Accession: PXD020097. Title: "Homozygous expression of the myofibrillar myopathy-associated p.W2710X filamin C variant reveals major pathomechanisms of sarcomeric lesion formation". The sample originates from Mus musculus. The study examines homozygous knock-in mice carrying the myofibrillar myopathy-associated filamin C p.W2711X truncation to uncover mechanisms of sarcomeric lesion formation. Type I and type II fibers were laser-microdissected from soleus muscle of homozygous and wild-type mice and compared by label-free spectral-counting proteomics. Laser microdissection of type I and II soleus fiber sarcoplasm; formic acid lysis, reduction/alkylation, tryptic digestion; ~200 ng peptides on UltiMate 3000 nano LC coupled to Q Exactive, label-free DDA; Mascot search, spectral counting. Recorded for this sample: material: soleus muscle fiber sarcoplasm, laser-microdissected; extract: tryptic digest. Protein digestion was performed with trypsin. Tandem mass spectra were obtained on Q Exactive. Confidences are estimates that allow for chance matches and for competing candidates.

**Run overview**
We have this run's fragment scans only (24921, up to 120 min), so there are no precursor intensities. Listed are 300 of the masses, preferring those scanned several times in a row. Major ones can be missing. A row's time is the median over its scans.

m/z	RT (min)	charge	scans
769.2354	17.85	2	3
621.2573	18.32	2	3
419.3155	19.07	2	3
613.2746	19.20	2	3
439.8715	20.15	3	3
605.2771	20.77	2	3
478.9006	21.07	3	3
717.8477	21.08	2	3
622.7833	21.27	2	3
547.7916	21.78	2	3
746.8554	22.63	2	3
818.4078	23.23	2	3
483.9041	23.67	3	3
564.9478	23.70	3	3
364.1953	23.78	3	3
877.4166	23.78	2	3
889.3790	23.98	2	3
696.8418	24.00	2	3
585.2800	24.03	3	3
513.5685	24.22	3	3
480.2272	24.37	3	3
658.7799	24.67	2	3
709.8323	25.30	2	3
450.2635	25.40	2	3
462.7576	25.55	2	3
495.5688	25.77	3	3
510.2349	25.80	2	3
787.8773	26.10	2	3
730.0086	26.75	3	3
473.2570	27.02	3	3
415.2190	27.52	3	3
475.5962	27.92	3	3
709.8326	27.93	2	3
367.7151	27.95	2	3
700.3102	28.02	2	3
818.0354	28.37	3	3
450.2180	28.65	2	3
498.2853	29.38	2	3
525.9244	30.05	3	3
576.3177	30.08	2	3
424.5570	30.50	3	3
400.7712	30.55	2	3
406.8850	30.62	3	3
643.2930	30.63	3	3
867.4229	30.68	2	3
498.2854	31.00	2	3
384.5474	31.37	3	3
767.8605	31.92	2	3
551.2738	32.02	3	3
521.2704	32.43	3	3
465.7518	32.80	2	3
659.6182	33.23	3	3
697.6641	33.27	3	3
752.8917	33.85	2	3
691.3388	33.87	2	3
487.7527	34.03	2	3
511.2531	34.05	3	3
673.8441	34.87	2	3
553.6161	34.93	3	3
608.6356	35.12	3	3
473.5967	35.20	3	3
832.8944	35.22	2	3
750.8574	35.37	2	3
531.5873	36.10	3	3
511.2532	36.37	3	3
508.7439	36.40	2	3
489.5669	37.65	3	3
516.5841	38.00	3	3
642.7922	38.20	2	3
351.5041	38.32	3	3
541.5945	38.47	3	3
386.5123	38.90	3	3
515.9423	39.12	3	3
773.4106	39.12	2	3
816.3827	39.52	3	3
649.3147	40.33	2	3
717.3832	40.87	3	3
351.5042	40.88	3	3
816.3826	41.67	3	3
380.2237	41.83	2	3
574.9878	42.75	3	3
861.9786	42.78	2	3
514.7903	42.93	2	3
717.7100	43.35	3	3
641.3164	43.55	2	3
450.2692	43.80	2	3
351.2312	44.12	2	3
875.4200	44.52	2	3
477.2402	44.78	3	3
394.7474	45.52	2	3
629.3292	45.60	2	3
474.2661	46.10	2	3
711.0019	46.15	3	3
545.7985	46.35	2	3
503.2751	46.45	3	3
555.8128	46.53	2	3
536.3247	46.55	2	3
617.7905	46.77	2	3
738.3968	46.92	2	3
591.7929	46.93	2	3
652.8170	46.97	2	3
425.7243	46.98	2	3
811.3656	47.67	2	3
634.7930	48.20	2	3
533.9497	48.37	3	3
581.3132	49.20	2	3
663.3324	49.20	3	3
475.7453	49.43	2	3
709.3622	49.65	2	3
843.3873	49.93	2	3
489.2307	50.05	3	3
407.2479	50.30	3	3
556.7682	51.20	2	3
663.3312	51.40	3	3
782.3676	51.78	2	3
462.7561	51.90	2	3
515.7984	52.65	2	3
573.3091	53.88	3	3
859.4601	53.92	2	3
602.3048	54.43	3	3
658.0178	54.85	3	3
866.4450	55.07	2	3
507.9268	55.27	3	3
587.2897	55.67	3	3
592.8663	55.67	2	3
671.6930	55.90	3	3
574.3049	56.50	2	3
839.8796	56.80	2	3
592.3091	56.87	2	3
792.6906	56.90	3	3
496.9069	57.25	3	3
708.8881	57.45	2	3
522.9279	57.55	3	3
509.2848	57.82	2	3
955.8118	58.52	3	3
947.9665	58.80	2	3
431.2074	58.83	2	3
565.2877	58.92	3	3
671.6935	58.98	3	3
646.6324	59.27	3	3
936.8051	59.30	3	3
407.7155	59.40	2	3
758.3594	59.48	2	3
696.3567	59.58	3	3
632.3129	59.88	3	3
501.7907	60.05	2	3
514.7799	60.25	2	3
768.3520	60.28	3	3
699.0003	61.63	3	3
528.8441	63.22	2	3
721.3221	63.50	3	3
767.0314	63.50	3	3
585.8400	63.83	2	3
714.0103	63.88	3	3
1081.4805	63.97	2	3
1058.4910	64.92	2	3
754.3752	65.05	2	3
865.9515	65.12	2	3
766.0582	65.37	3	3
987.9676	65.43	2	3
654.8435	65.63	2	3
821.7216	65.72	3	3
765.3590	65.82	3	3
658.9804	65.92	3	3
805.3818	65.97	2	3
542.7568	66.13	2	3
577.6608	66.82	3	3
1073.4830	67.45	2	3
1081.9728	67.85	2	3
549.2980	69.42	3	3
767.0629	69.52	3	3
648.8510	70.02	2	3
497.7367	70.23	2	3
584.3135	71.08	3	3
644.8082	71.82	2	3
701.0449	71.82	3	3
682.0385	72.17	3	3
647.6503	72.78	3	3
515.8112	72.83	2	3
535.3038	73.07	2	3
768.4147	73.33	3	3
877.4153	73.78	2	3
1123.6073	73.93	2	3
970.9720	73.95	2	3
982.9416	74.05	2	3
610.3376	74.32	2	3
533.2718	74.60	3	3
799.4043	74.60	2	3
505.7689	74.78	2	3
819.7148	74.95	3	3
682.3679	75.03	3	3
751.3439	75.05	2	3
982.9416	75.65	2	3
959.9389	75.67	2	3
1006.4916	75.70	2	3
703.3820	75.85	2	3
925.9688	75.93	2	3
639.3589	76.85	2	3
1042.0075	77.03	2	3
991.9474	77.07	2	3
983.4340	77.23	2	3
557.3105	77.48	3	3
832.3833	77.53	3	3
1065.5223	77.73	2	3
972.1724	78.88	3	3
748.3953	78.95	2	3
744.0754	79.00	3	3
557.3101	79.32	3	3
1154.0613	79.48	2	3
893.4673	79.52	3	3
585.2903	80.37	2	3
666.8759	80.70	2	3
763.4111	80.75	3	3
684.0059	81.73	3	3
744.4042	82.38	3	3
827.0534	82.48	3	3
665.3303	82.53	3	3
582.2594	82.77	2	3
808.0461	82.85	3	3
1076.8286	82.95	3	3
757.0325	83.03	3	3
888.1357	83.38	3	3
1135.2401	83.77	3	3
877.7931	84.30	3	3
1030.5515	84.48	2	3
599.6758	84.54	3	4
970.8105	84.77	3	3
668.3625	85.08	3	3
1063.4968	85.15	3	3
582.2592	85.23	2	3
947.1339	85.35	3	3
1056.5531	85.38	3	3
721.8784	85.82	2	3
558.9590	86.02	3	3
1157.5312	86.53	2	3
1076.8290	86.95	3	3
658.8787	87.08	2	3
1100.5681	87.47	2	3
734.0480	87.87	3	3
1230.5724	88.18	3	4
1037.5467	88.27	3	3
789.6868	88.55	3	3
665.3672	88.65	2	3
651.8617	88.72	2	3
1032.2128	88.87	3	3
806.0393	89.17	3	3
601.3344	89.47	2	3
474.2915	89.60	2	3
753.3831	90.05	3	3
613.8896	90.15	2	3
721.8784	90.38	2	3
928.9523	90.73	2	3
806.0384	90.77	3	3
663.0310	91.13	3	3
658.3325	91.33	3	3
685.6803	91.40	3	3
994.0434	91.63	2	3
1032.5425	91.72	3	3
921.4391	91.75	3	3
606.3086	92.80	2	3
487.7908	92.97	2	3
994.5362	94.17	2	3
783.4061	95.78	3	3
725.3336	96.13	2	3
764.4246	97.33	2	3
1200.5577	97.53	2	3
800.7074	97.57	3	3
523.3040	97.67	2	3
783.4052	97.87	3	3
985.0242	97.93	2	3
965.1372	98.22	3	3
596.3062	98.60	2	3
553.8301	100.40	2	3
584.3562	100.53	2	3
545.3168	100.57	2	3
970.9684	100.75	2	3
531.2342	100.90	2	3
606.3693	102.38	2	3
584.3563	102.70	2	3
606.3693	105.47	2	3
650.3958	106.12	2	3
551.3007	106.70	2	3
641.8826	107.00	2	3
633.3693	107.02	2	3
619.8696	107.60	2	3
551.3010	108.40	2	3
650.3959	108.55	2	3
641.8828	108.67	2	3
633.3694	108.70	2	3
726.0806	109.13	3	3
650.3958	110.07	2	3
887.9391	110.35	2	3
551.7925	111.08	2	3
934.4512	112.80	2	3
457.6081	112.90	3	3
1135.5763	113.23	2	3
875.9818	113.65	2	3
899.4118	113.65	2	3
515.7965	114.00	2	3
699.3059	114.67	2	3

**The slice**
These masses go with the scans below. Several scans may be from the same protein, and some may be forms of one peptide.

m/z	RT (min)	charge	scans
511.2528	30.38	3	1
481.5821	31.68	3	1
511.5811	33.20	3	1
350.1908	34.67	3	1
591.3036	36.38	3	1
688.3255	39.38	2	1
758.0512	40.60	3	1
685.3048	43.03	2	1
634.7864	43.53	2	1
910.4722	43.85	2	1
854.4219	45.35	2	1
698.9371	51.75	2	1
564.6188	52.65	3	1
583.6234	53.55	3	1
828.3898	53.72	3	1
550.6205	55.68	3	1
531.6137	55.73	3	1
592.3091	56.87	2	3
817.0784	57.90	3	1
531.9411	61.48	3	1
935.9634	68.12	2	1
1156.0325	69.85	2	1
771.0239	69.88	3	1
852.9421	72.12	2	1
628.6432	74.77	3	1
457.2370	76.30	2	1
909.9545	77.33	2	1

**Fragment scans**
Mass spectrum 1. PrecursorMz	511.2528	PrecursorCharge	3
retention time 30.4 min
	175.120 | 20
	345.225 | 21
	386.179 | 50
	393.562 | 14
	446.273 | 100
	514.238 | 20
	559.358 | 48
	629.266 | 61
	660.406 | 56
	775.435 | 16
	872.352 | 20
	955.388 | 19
Suggested sequence: RNDQDQDTITGLR 0.99
Source protein: Nebulin (Neb, A0A571BF58)
Annotated peaks:
ion	m/z
y1	175.12
y3	345.23
b3	386.18
y4	446.27
b4	514.24
y5	559.36
b5	629.27
y6	660.41
y7	775.44
b7	872.35
b8-H2O	955.39

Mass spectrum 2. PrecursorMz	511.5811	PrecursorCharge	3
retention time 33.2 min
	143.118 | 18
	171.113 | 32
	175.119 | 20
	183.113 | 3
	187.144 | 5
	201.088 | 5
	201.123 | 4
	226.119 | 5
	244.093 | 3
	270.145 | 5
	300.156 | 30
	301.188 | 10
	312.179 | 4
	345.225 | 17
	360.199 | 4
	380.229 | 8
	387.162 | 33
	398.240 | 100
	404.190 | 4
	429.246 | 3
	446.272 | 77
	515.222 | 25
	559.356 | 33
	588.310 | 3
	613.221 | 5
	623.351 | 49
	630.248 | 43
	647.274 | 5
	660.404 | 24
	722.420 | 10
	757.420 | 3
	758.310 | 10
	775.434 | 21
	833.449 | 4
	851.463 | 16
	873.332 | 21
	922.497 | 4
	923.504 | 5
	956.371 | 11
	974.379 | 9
Relative to scan 1, the neutral mass is about 0.98 Da heavier. The peaks in common include scan 1's y1, y3, y4, y5, y6 and y7. Shifted by that mass: that scan's b3 to 387.16, b4 to 515.22, b5 to 630.25, b7 to 873.33.
Suggested sequence: RN[Deamidated]DQDQDTITGLR 0.95
Source protein: Nebulin (Neb, A0A571BF58)
Annotated peaks:
ion	m/z
GL-CO internal	143.12
GL internal	171.11
y1	175.12
DQ internal	244.09
y3	345.23
b3	387.16
y4-NH3	429.25
y4	446.27
b4	515.22
y5	559.36
b5-NH3	613.22
b5	630.25
y6	660.40
y7-H2O	757.42
b6	758.31
y7	775.43
b7	873.33
b8-H2O	956.37
b8	974.38

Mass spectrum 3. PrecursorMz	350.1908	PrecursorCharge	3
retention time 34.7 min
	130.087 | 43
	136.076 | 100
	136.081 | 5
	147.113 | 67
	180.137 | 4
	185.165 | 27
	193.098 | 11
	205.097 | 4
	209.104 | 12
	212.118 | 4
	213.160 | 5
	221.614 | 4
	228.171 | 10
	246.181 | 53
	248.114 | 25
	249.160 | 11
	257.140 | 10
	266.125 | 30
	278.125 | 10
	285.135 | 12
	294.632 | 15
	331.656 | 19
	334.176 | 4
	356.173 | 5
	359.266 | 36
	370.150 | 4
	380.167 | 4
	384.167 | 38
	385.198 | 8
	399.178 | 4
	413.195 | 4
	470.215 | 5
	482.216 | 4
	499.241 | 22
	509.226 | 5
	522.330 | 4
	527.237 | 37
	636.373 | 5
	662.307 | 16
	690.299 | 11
Suggested sequence: GAHFGGYLVK 0.99
Source protein: Troponin T, slow skeletal muscle (Tnnt1, O88346)
Annotated peaks:
ion	m/z
y1-NH3	130.09
Y immonium	136.08
y1	147.11
y3++	180.14
LV-CO internal	185.17
FG internal	205.10
AH internal	209.10
LV internal	213.16
y2-H2O	228.17
y2	246.18
b3-H2O	248.11
HF-CO internal	257.14
b3	266.13
HF internal	285.14
GYL internal	334.18
AHF internal	356.17
y3	359.27
a4	385.20
HFGG internal	399.18
b4	413.20
b5	470.22
a6	499.24
b6-H2O	509.23
y4	522.33
b6	527.24
y6	636.37
a7	662.31
b7	690.30

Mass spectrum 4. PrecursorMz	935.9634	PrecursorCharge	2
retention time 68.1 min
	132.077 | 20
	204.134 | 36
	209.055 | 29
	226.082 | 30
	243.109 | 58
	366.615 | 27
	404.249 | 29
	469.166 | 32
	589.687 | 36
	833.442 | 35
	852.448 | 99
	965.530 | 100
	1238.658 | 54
Suggested sequence: NQENFSSVLYK[Formyl]ESLGK 0.40
Source protein: Nebulin (Neb, A0A571BF58), if the peptide is right
Annotated peaks:
ion	m/z
y2	204.13
b2-NH3	226.08
b2	243.11
y4	404.25
b4-NH3	469.17
y7	852.45
y8	965.53
y11	1238.66

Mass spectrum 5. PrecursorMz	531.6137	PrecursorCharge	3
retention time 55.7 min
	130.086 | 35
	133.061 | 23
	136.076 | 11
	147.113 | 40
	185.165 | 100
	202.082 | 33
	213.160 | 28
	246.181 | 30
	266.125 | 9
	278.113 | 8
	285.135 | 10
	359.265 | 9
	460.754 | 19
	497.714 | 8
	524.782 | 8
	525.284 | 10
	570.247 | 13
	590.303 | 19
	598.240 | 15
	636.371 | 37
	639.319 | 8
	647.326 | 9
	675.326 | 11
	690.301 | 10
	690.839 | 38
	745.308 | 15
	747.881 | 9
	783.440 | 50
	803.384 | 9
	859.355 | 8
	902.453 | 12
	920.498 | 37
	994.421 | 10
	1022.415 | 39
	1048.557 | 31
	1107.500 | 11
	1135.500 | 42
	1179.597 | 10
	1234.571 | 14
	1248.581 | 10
Relative to scan 3, the neutral mass is about 544.27 Da heavier. Recurring here: scan 3's y1, y2, y3 and y6. Moved by the same mass: scan 3's b7 to 1234.57 (b12 here).
Suggested sequence: VLSNMGAHFGGYLVK 0.99
Source protein: Troponin T, slow skeletal muscle (Tnnt1, O88346)
Annotated peaks:
ion	m/z
y1-NH3	130.09
Y immonium	136.08
y1	147.11
a2	185.17
SN internal	202.08
b2	213.16
y2	246.18
GAH internal	266.13
GGY internal	278.11
HF internal	285.14
y3	359.27
y8++	460.75
y10++	524.78
y10++ iso1	525.28
y11++	590.30
y6	636.37
y12++	647.33
y13++	690.84
y7	783.44
y8	920.50
y10	1048.56
y11	1179.60
b12	1234.57

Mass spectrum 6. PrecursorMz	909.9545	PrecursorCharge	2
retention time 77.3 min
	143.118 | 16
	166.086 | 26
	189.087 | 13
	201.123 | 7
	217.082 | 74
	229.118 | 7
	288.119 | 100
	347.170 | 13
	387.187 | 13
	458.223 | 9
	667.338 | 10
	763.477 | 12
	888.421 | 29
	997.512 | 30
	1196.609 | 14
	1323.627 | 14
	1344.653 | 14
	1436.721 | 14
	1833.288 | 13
Suggested sequence: SEAVAQVFVHGESLQAF 0.90
Source protein: Long-chain-fatty-acid--CoA ligase 1 (Acsl1, P41216)
Annotated peaks:
ion	m/z
y1	166.09
a2	189.09
SL internal	201.12
b2	217.08
b3	288.12
y3-H2O	347.17
b4	387.19
b5	458.22
b7-H2O	667.34
y8	888.42
b13-H2O	1323.63
y12-NH3	1344.65
b14-H2O	1436.72

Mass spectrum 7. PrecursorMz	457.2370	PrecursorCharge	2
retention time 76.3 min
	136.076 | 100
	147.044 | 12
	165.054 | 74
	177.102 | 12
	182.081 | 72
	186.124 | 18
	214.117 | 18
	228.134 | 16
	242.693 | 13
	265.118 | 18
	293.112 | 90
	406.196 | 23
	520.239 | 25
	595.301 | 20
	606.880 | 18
Suggested sequence: YEINVLY 0.95
Source protein: Troponin T, slow skeletal muscle (Tnnt1, O88346)
Annotated peaks:
ion	m/z
Y immonium	136.08
y1	182.08
NV-CO internal	186.12
NV internal	214.12
IN internal	228.13
a2	265.12
b2	293.11
b3	406.20
b4	520.24

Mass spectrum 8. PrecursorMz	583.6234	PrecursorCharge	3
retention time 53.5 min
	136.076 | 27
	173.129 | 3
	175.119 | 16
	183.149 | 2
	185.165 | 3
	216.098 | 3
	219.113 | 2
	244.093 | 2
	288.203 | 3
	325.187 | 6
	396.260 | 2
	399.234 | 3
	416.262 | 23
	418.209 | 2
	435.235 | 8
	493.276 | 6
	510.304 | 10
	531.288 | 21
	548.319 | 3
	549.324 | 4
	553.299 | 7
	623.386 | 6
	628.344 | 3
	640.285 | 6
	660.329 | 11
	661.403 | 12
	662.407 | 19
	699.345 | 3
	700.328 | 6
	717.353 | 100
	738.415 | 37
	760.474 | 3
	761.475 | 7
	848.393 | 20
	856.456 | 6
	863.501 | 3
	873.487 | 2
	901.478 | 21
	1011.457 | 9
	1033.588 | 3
Suggested sequence: [Carbamidomethyl]-KPLNIDYMGEDQLR 0.70
Source protein: Troponin T, slow skeletal muscle (Tnnt1, O88346), if the peptide is right
Annotated peaks:
ion	m/z
Y immonium	136.08
y1	175.12
DQ-CO internal	216.10
DQ internal	244.09
y2	288.20
PLN internal	325.19
b3	396.26
y3-NH3	399.23
y3	416.26
b4-NH3	493.28
b4	510.30
y4	531.29
PLNID internal	553.30
b5	623.39
y5	660.33
y6-H2O	699.35
y6-NH3	700.33
y6	717.35
b6	738.42
y7	848.39
a7	873.49
b7	901.48
y8	1011.46

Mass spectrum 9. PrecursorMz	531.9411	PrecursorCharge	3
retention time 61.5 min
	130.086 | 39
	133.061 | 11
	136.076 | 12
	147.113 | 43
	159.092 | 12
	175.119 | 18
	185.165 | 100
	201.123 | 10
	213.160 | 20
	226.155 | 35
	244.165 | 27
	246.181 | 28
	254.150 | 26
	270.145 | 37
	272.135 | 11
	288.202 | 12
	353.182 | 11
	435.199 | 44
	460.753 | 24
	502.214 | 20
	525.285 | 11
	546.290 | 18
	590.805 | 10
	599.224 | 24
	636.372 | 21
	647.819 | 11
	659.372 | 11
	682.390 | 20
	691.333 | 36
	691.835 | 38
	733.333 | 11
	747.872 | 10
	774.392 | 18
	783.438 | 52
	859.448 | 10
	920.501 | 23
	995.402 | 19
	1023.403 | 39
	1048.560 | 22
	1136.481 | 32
Relative to scan 5, this peptide measures about 0.98 Da heavier. The peaks in common include that scan's b2, y1, y2, y6, y7, y8, y8++ and y10. Shifted by that mass, divided by the ion's charge: scan 5's y12++ to 647.82, y13++ to 691.33.
Suggested sequence: VLSN[Deamidated]MGAHFGGYLVK 0.90
Source protein: Troponin T, slow skeletal muscle (Tnnt1, O88346)
Annotated peaks:
ion	m/z
y1-NH3	130.09
Y immonium	136.08
y1	147.11
a2	185.17
LS internal	201.12
b2	213.16
y2	246.18
y8++	460.75
y6	636.37
y12++	647.82
y13++	691.33
y13++ iso1	691.84
y14++	747.87
y7	783.44
y8	920.50
y10	1048.56

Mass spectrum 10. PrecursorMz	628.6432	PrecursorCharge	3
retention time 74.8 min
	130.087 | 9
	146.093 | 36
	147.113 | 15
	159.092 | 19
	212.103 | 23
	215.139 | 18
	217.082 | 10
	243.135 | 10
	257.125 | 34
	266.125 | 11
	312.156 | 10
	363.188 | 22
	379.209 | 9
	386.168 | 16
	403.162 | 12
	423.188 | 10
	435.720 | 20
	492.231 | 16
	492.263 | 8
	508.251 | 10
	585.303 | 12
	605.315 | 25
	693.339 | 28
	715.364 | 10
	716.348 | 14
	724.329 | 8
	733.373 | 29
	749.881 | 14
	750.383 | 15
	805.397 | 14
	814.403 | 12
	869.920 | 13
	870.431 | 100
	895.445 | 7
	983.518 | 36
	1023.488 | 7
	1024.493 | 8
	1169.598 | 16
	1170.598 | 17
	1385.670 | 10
Suggested sequence: [Carbamidomethyl]-AQELSEWIHQLESEK 0.70
Source protein: Troponin T, slow skeletal muscle (Tnnt1, O88346), if the peptide is right
Annotated peaks:
ion	m/z
y1-NH3	130.09
y1	147.11
W immonium	159.09
EL-CO internal	215.14
SE internal	217.08
EL internal	243.14
b2	257.13
HQ internal	266.13
y3	363.19
IHQ internal	379.21
b3	386.17
SEW internal	403.16
y7++	435.72
y4	492.23
y8++	492.26
HQLE internal	508.25
y9++	585.30
y5	605.32
y11++	693.34
y6-H2O	715.36
y6-NH3	716.35
y6	733.37
y12++	749.88
y12++ iso1	750.38
y13-H2O++	805.40
y13++	814.40
y14-NH3++	869.92
y7	870.43
y8	983.52
y9	1169.60
y9 iso1	1170.60
y11	1385.67

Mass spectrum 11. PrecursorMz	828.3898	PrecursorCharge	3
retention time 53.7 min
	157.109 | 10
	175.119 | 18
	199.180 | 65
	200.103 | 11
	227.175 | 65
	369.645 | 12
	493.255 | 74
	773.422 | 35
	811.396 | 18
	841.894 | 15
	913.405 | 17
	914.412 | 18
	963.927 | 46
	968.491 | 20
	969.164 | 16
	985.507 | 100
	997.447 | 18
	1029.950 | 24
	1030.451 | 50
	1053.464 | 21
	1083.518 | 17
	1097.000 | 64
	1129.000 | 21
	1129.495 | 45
Suggested sequence: ILAQMTGTEYM[Oxidation]QDPDEEALRR 0.90
Source protein: LIM domain-binding protein 3 (Ldb3, Q9JKS4)
Annotated peaks:
ion	m/z
y1-H2O	157.11
y1	175.12
a2	199.18
AQ internal	200.10
b2	227.18
y8++	493.26
y6	773.42
y15++	913.41
y16++	963.93
y8	985.51
y19-CH4SO++	1097.00
y19++	1129.00
y19++ iso1	1129.50

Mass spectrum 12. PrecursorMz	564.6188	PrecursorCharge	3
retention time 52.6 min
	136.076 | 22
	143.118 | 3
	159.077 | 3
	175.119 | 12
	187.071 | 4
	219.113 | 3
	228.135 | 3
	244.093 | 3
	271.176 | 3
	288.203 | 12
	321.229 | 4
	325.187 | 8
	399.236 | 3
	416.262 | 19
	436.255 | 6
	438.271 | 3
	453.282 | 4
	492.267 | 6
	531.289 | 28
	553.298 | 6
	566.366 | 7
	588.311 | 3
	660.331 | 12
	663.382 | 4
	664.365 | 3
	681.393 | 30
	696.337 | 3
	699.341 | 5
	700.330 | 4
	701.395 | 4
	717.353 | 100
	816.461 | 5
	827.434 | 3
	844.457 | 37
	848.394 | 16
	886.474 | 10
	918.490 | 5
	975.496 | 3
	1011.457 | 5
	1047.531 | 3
Suggested sequence: KPLNIDYMGEDQLR 0.99
Source protein: Troponin T, slow skeletal muscle (Tnnt1, O88346)
Annotated peaks:
ion	m/z
Y immonium	136.08
GE-CO internal	159.08
y1	175.12
GE internal	187.07
LN internal	228.14
DQ internal	244.09
y2-NH3	271.18
y2	288.20
b3-H2O	321.23
PLN internal	325.19
y3-NH3	399.24
y3	416.26
b4-NH3	436.26
PLNI internal	438.27
b4	453.28
y4	531.29
PLNID internal	553.30
b5	566.37
y5	660.33
b6-H2O	663.38
b6-NH3	664.37
b6	681.39
y6-H2O	699.34
y6-NH3	700.33
y6	717.35
a7	816.46
b7-NH3	827.43
b7	844.46
y7	848.39
b8	975.50
y8	1011.46

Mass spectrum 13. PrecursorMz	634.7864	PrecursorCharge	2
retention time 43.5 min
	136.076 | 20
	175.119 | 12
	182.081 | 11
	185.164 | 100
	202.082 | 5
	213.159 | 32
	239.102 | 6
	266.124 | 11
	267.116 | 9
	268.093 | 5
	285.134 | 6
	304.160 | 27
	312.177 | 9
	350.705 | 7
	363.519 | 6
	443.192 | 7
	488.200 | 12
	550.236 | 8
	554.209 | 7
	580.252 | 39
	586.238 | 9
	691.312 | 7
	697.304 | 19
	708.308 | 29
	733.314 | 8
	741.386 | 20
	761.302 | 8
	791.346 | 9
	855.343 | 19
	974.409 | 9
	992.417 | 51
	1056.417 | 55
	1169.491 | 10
Suggested sequence: VLSNM[Oxidation]GAHFGGY 0.90
Source protein: Troponin T, slow skeletal muscle (Tnnt1, O88346)
Annotated peaks:
ion	m/z
Y immonium	136.08
y1	182.08
a2	185.16
SN internal	202.08
b2	213.16
y2	239.10
GAH internal	266.12
HF internal	285.13
y4	443.19
y5	580.25
y7	708.31
y8-CH4SO	791.35
y8	855.34
y10-CH4SO	992.42
y10	1056.42
y11	1169.49

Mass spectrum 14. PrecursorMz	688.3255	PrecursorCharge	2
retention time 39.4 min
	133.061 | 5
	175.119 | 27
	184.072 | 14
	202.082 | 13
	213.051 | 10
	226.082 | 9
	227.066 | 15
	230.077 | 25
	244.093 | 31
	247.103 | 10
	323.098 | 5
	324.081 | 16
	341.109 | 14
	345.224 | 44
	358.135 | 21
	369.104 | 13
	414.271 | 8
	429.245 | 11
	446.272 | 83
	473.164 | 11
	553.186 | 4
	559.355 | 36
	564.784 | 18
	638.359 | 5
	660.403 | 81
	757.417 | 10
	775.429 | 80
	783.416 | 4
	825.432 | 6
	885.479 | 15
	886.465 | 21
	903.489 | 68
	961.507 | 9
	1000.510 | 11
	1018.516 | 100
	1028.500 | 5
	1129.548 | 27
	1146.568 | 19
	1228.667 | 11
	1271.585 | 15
Compared with scan 1, the neutral mass is about 156.10 Da lighter. Shared peaks include that scan's y1, y3, y4, y5, y6 and y7. Shifted by that mass: scan 1's b3 to 230.08 (b2 here), b4 to 358.14 (b3 here), b5 to 473.16 (b4 here).
Suggested sequence: NDQDQDTITGLR 0.99
Source protein: Nebulin (Neb, A0A571BF58)
Annotated peaks:
ion	m/z
y1	175.12
a2	202.08
b2-NH3	213.05
b2	230.08
DQ internal	244.09
b3-NH3	341.11
y3	345.22
b3	358.14
y4-NH3	429.25
y4	446.27
b4	473.16
y5	559.36
y10-H2O++	564.78
y6	660.40
y7-H2O	757.42
y7	775.43
y8-H2O	885.48
y8-NH3	886.47
y8	903.49
y9-H2O	1000.51
y9	1018.52
y10-NH3	1129.55
y10	1146.57
Probable second peptide in the scan: VLDRPGPPEGPLK, 2+, precursor 687.89. Ions: y4 414.27, b6 638.36, b9 961.51, b12 1228.67

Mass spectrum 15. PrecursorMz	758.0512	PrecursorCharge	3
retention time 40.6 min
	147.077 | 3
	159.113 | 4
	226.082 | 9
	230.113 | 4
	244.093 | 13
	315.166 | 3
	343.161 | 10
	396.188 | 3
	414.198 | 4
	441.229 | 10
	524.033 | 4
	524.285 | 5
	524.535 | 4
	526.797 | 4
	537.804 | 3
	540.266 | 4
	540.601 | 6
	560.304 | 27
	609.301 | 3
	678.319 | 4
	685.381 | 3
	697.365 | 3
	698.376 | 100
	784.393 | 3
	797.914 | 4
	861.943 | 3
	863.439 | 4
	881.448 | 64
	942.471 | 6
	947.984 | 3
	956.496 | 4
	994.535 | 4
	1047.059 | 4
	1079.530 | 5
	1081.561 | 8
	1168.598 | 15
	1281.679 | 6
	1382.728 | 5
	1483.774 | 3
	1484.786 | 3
Suggested sequence: SSSVATQQTTLSSIPSHPSTAGK 0.99
Source protein: Nebulin (Neb, A0A571BF58)
Annotated peaks:
ion	m/z
a2	147.08
TQ internal	230.11
b3-H2O	244.09
b4-H2O	343.16
b5-H2O	414.20
y9++	441.23
y6	560.30
y7	697.37
y8	784.39
y16-NH3++	797.91
y17-NH3++	861.94
y9-H2O	863.44
y9	881.45
y19-NH3++	947.98
y19++	956.50
y10	994.54
y11	1081.56
y12	1168.60
y13	1281.68
y14	1382.73
y15	1483.77
y15 iso1	1484.79

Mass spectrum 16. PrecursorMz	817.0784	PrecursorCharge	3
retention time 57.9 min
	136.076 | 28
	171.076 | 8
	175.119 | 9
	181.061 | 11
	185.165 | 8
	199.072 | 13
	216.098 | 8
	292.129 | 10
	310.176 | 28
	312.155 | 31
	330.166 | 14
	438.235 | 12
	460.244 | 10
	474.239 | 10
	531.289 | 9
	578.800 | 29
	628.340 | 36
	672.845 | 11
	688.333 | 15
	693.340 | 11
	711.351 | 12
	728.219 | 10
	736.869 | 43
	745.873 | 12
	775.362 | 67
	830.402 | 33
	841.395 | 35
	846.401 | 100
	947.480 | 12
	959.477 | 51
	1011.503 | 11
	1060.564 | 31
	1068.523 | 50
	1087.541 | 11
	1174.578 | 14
Suggested sequence: ESLIMHHVLNTSQLASSYQYK 0.99
Source protein: Nebulin (Neb, A0A571BF58)
Annotated peaks:
ion	m/z
Y immonium	136.08
b2-H2O	199.07
NT internal	216.10
YQ internal	292.13
y2	310.18
b3-H2O	312.16
b3	330.17
y3	438.24
b8++	474.24
b10-H2O++	578.80
b12-H2O++	672.85
y5	688.33
b6-H2O	693.34
b6	711.35
b13-H2O++	736.87
b13++	745.87
y6	775.36
b7-H2O	830.40
y7	846.40
b8	947.48
y8	959.48
b9	1060.56
y9	1087.54
y10	1174.58

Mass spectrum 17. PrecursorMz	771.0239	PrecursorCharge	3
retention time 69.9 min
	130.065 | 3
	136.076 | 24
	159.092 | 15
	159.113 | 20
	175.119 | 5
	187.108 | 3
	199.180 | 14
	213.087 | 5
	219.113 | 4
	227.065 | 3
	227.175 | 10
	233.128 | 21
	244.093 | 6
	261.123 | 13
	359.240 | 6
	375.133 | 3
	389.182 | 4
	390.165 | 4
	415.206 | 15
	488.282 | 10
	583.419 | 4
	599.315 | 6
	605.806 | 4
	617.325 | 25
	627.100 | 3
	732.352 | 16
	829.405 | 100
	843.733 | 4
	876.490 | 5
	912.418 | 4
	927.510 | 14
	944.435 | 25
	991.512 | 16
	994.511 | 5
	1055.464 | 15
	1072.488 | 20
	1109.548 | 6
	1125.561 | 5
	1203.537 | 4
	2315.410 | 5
Suggested sequence: ILAQMTGTEYMQDPDEEALR 0.99
Source protein: LIM domain-binding protein 3 (Ldb3, Q9JKS4)
Annotated peaks:
ion	m/z
Y immonium	136.08
y1	175.12
a2	199.18
DP internal	213.09
b2	227.18
QD internal	244.09
y3	359.24
MQD internal	375.13
y7++	415.21
y4	488.28
y5-H2O	599.32
y5	617.33
y6	732.35
y7	829.41
y8	944.44
y9-NH3	1055.46
y9	1072.49
y10	1203.54

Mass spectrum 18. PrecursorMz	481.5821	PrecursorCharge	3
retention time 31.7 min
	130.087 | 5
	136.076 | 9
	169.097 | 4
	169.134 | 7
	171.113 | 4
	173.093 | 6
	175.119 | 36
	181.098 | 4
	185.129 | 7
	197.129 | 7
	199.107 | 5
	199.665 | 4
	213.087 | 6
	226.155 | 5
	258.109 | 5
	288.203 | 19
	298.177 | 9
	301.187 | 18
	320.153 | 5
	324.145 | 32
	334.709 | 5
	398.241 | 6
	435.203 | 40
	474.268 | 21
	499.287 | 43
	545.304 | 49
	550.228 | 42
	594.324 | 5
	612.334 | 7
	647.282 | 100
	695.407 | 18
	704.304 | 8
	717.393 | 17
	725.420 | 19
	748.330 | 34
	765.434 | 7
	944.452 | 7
Suggested sequence: KATPTPVTPDMER 0.99
Source protein: Nebulin (Neb, A0A571BF58)
Annotated peaks:
ion	m/z
PV-CO internal	169.13
TP-CO internal	171.11
AT internal	173.09
y1	175.12
TP-H2O internal	181.10
PV internal	197.13
TP internal	199.11
PD internal	213.09
TPV internal	298.18
b3	301.19
y5++	324.15
b4	398.24
y3	435.20
b5	499.29
y4	550.23
y5	647.28
b7	695.41
y6	748.33
y8	944.45

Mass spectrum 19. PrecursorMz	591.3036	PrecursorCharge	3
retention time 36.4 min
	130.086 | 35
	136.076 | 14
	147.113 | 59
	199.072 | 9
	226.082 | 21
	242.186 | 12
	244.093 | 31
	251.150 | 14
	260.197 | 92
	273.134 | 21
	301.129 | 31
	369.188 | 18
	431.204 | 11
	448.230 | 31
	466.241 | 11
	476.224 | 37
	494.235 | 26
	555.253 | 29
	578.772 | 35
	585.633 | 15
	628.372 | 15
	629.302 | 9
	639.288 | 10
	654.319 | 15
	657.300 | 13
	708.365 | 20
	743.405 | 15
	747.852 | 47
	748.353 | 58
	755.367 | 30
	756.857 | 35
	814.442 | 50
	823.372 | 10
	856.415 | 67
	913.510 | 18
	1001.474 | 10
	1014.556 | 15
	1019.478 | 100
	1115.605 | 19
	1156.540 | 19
Suggested sequence: ENLHYTTVADRPDIK 0.99
Source protein: Nebulin (Neb, A0A571BF58)
Annotated peaks:
ion	m/z
y1-NH3	130.09
Y immonium	136.08
y1	147.11
b2-H2O	226.08
y2-H2O	242.19
b2	244.09
LH internal	251.15
y2	260.20
HY-CO internal	273.13
HY internal	301.13
DRP internal	369.19
a4	466.24
b4-H2O	476.22
b4	494.24
precursor-NH3+++	585.63
y5	628.37
a5	629.30
b5-H2O	639.29
b5	657.30
y12++	708.37
y6	743.41
b13-H2O++	747.85
b13-H2O++ iso1	748.35
b13++	756.86
y7	814.44
y8	913.51
y9	1014.56
y10	1115.61

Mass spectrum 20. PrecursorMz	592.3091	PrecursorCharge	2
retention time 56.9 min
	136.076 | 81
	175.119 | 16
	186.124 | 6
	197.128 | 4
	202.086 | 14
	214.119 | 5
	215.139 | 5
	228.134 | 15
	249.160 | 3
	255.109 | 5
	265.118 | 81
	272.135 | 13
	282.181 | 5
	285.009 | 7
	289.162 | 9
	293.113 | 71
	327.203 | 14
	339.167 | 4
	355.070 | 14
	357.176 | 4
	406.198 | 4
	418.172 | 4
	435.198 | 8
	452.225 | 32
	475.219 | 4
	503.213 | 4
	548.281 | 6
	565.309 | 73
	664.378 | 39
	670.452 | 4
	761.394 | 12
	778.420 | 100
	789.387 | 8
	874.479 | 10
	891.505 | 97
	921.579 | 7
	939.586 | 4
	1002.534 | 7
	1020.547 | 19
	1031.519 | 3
Relative to scan 7, this peptide measures about 270.14 Da heavier. Shared peaks include that scan's b2 and b3. Shifted by that mass: scan 7's y1 to 452.23 (y3 here).
Suggested sequence: YEINVLYNR 0.99
Source protein: Troponin T, slow skeletal muscle (Tnnt1, O88346)
Annotated peaks:
ion	m/z
Y immonium	136.08
y1	175.12
NV-CO internal	186.12
NV internal	214.12
IN internal	228.13
a2	265.12
y2-NH3	272.14
y2	289.16
b2	293.11
INV internal	327.20
EIN-H2O internal	339.17
EIN internal	357.18
b3	406.20
y3-NH3	435.20
y3	452.23
b4-NH3	503.21
y4-NH3	548.28
y4	565.31
y5	664.38
y6-NH3	761.39
y6	778.42
y7-NH3	874.48
y7	891.51
y8-H2O	1002.53
y8	1020.55

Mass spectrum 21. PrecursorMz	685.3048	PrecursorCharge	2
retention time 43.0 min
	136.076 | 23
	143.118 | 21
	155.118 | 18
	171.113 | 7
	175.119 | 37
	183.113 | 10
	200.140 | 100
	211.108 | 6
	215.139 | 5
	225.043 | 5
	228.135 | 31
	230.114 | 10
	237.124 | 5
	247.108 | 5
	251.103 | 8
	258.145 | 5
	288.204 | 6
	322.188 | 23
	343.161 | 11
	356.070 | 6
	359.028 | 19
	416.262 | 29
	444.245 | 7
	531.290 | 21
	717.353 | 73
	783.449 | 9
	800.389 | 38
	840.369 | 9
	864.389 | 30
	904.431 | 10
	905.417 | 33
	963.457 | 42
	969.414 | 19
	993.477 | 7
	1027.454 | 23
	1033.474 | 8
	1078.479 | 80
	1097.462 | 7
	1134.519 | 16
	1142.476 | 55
Relative to scan 12, the neutral mass is about 322.24 Da lighter. Shared peaks include scan 12's y1, y2, y3, y4 and y6.
Suggested sequence: NIDYM[Oxidation]GEDQLR 0.99
Source protein: Troponin T, slow skeletal muscle (Tnnt1, O88346)
Annotated peaks:
ion	m/z
Y immonium	136.08
y1	175.12
a2	200.14
b2-NH3	211.11
b2	228.14
y2	288.20
b3	343.16
y3	416.26
y4	531.29
y6	717.35
y7-CH4SO	800.39
y7	864.39
y8-CH4SO	963.46
y8	1027.45
y9-CH4SO	1078.48
y9	1142.48

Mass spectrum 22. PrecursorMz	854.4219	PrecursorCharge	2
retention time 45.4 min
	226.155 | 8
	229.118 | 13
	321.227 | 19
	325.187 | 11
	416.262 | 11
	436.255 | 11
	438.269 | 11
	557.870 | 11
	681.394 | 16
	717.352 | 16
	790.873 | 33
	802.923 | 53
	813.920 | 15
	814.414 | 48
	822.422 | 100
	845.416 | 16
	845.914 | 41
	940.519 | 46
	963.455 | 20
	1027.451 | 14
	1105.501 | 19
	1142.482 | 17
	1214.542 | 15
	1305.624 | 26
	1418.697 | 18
Compared with scan 12, this peptide measures about 15.99 Da heavier. The peaks in common include that scan's b6, y3 and y6. Shifted by that mass: scan 12's y8 to 1027.45.
Suggested sequence: KPLNIDYM[Oxidation]GEDQLR 0.90
Source protein: Troponin T, slow skeletal muscle (Tnnt1, O88346)
Annotated peaks:
ion	m/z
b2	226.16
b3-H2O	321.23
PLN internal	325.19
y3	416.26
b4-NH3	436.26
PLNI internal	438.27
b6	681.39
y6	717.35
precursor-CH4SO++	822.42
precursor-H2O++	845.42
precursor-NH3++	845.91
y8-CH4SO	963.46
y8	1027.45
y9	1142.48
y12-CH4SO	1418.70

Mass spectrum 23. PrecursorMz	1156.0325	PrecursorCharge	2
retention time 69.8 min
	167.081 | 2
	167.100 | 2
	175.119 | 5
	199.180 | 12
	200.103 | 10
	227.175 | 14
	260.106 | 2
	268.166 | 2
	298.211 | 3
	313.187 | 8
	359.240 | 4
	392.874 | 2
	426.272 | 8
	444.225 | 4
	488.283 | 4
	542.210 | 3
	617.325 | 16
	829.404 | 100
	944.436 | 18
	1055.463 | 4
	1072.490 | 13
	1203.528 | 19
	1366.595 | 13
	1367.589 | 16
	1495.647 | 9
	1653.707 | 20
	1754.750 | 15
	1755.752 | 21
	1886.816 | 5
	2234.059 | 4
Same neutral mass as scan 17, in a different charge state and at about the same time. The peaks in common include scan 17's y1, y3, y4, y5, y7, y8, y9 and y10.
Suggested sequence: ILAQMTGTEYMQDPDEEALR 0.99
Source protein: LIM domain-binding protein 3 (Ldb3, Q9JKS4)
Annotated peaks:
ion	m/z
y1	175.12
a2	199.18
AQ internal	200.10
b2	227.18
QM internal	260.11
b3	298.21
LAQ internal	313.19
y3	359.24
b4	426.27
LAQM internal	444.23
y4	488.28
PDEEA internal	542.21
y5	617.33
y7	829.40
y8	944.44
y9-NH3	1055.46
y9	1072.49
y10	1203.53
y11	1366.60
y11 iso1	1367.59
y12	1495.65
y14	1653.71
y15	1754.75
y15 iso1	1755.75

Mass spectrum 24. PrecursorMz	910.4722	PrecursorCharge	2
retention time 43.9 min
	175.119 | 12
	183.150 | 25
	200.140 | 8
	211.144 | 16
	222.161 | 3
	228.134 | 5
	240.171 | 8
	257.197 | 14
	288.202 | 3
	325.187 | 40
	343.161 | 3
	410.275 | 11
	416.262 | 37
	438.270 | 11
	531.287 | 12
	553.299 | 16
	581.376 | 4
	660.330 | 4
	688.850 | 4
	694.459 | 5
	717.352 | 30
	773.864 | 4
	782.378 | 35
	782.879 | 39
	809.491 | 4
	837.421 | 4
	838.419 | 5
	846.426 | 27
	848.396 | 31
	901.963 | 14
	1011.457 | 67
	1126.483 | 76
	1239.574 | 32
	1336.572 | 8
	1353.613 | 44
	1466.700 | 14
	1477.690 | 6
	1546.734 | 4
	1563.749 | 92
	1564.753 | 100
Relative to scan 12, the neutral mass is about 128.10 Da heavier. Recurring here: that scan's y1, y2, y3, y4, y5, y6, y7 and y8. Moved by the same mass: scan 12's b4 to 581.38 (b5 here), b5 to 694.46 (b6 here), b6 to 809.49 (b7 here).
Suggested sequence: KKPLNIDYMGEDQLR 0.99
Source protein: Troponin T, slow skeletal muscle (Tnnt1, O88346)
Annotated peaks:
ion	m/z
y1	175.12
PL-CO internal	183.15
LN-CO internal	200.14
PL internal	211.14
LN internal	228.13
b2-NH3	240.17
b2	257.20
y2	288.20
PLN internal	325.19
NID internal	343.16
y3	416.26
PLNI internal	438.27
y4	531.29
PLNID internal	553.30
b5	581.38
y5	660.33
b6	694.46
y6	717.35
y13-NH3++	773.86
y13++	782.38
y13++ iso1	782.88
b7	809.49
y14-H2O++	837.42
y14++	846.43
y7	848.40
precursor-NH3++	901.96
y8	1011.46
y9	1126.48
y10	1239.57
y11-NH3	1336.57
y11	1353.61
y12	1466.70
y13-NH3	1546.73
y13	1563.75
y13 iso1	1564.75

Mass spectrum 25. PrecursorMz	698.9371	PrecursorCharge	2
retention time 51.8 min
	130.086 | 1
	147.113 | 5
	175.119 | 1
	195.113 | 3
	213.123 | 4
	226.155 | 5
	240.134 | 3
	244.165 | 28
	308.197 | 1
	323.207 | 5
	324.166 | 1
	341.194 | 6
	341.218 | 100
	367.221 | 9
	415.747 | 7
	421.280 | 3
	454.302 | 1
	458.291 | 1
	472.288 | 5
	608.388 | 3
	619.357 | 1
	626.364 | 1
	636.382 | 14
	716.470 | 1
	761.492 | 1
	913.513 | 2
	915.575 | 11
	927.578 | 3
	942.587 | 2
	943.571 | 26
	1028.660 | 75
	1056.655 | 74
Suggested sequence: PSRPVVPPLIPPK 0.99
Source protein: Troponin T, slow skeletal muscle (Tnnt1, O88346)
Annotated peaks:
ion	m/z
y1-NH3	130.09
y1	147.11
PP internal	195.11
y2-H2O	226.16
y2	244.17
PPL internal	308.20
y3-H2O	323.21
b3-NH3	324.17
b3	341.19
y3	341.22
b7++	367.22
b8++	415.75
PPLI internal	421.28
y4	454.30
b9++	472.29
a6	608.39
b6-NH3	619.36
b6	636.38
y7	761.49
a9	915.58
b9	943.57
a10	1028.66
b10	1056.66

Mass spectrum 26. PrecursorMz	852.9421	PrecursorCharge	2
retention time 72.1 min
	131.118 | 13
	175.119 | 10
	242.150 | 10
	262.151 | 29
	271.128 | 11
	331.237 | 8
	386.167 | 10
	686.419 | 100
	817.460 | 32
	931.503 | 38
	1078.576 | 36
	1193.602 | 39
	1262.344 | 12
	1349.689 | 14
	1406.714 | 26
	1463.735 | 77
Suggested sequence: LQGGK[Formyl]DFNMPLTISR 0.90
Source protein: LIM domain-binding protein 3 (Ldb3, Q9JKS4)
Annotated peaks:
ion	m/z
y1	175.12
b2	242.15
y2	262.15
GGK[Formyl]D internal	386.17
y6	686.42
y7	817.46
y8	931.50
y9	1078.58
y10	1193.60
y11	1349.69
y12	1406.71
y13	1463.74

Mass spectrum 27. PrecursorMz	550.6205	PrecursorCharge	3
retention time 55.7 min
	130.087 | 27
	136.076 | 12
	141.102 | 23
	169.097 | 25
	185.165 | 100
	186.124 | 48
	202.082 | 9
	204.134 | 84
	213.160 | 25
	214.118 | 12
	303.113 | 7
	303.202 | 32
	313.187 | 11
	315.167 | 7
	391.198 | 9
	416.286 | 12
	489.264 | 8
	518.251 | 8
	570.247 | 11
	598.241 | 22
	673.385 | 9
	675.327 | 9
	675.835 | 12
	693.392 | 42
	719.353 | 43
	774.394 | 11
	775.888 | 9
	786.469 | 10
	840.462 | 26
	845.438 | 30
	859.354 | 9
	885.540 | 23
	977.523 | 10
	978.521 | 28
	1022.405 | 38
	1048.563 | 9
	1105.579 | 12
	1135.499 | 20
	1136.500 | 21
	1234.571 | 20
Suggested sequence: no reliable match

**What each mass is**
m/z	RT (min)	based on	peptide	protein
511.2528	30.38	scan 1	RNDQDQDTITGLR	Neb
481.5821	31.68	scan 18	KATPTPVTPDMER	Neb
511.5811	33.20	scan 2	RN[Deamidated]DQDQDTITGLR	Neb
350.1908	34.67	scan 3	GAHFGGYLVK	Tnnt1
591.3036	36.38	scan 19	ENLHYTTVADRPDIK	Neb
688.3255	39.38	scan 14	NDQDQDTITGLR	Neb
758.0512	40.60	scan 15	SSSVATQQTTLSSIPSHPSTAGK	Neb
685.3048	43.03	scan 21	NIDYM[Oxidation]GEDQLR	Tnnt1
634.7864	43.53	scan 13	VLSNM[Oxidation]GAHFGGY	Tnnt1
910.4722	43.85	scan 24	KKPLNIDYMGEDQLR	Tnnt1
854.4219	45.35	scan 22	KPLNIDYM[Oxidation]GEDQLR	Tnnt1
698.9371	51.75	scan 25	PSRPVVPPLIPPK	Tnnt1
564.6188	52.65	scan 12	KPLNIDYMGEDQLR	Tnnt1
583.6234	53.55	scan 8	[Carbamidomethyl]-KPLNIDYMGEDQLR (uncertain)	Tnnt1, if the peptide is right
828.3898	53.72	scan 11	ILAQMTGTEYM[Oxidation]QDPDEEALRR	Ldb3
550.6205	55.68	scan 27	no label	-
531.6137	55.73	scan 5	VLSNMGAHFGGYLVK	Tnnt1
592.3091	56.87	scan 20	YEINVLYNR	Tnnt1
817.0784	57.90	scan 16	ESLIMHHVLNTSQLASSYQYK	Neb
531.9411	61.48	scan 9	VLSN[Deamidated]MGAHFGGYLVK	Tnnt1
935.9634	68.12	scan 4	NQENFSSVLYK[Formyl]ESLGK (only a guess)	Neb, if the peptide is right
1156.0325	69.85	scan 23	ILAQMTGTEYMQDPDEEALR	Ldb3
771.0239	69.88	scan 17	ILAQMTGTEYMQDPDEEALR	Ldb3
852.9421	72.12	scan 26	LQGGK[Formyl]DFNMPLTISR	Ldb3
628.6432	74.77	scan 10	[Carbamidomethyl]-AQELSEWIHQLESEK (uncertain)	Tnnt1, if the peptide is right
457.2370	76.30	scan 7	YEINVLY	Tnnt1
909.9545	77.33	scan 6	SEAVAQVFVHGESLQAF	Acsl1

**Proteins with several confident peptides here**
- Scans 1, 2, 14, 15, 16, 18 and 19: 6 peptides of Nebulin (Neb, A0A571BF58). These scans cover residues 6491-6505, 6607-6627, 7229-7241, 7339-7351 and 7445-7467 of its 7523 residues. Scan 4 may belong here too.
- Scans 3, 5, 7, 9, 12, 13, 20, 21, 22, 24 and 25: 9 peptides of Troponin T, slow skeletal muscle (Tnnt1, O88346). These scans cover residues 42-54, 153-167, 190-204 and 233-241 of its 262 residues. Scans 8 and 10 may belong here too.
- Scans 11, 17, 23 and 26: 3 peptides of LIM domain-binding protein 3 (Ldb3, Q9JKS4). These scans cover residues 17-31 and 274-294 of its 723 residues.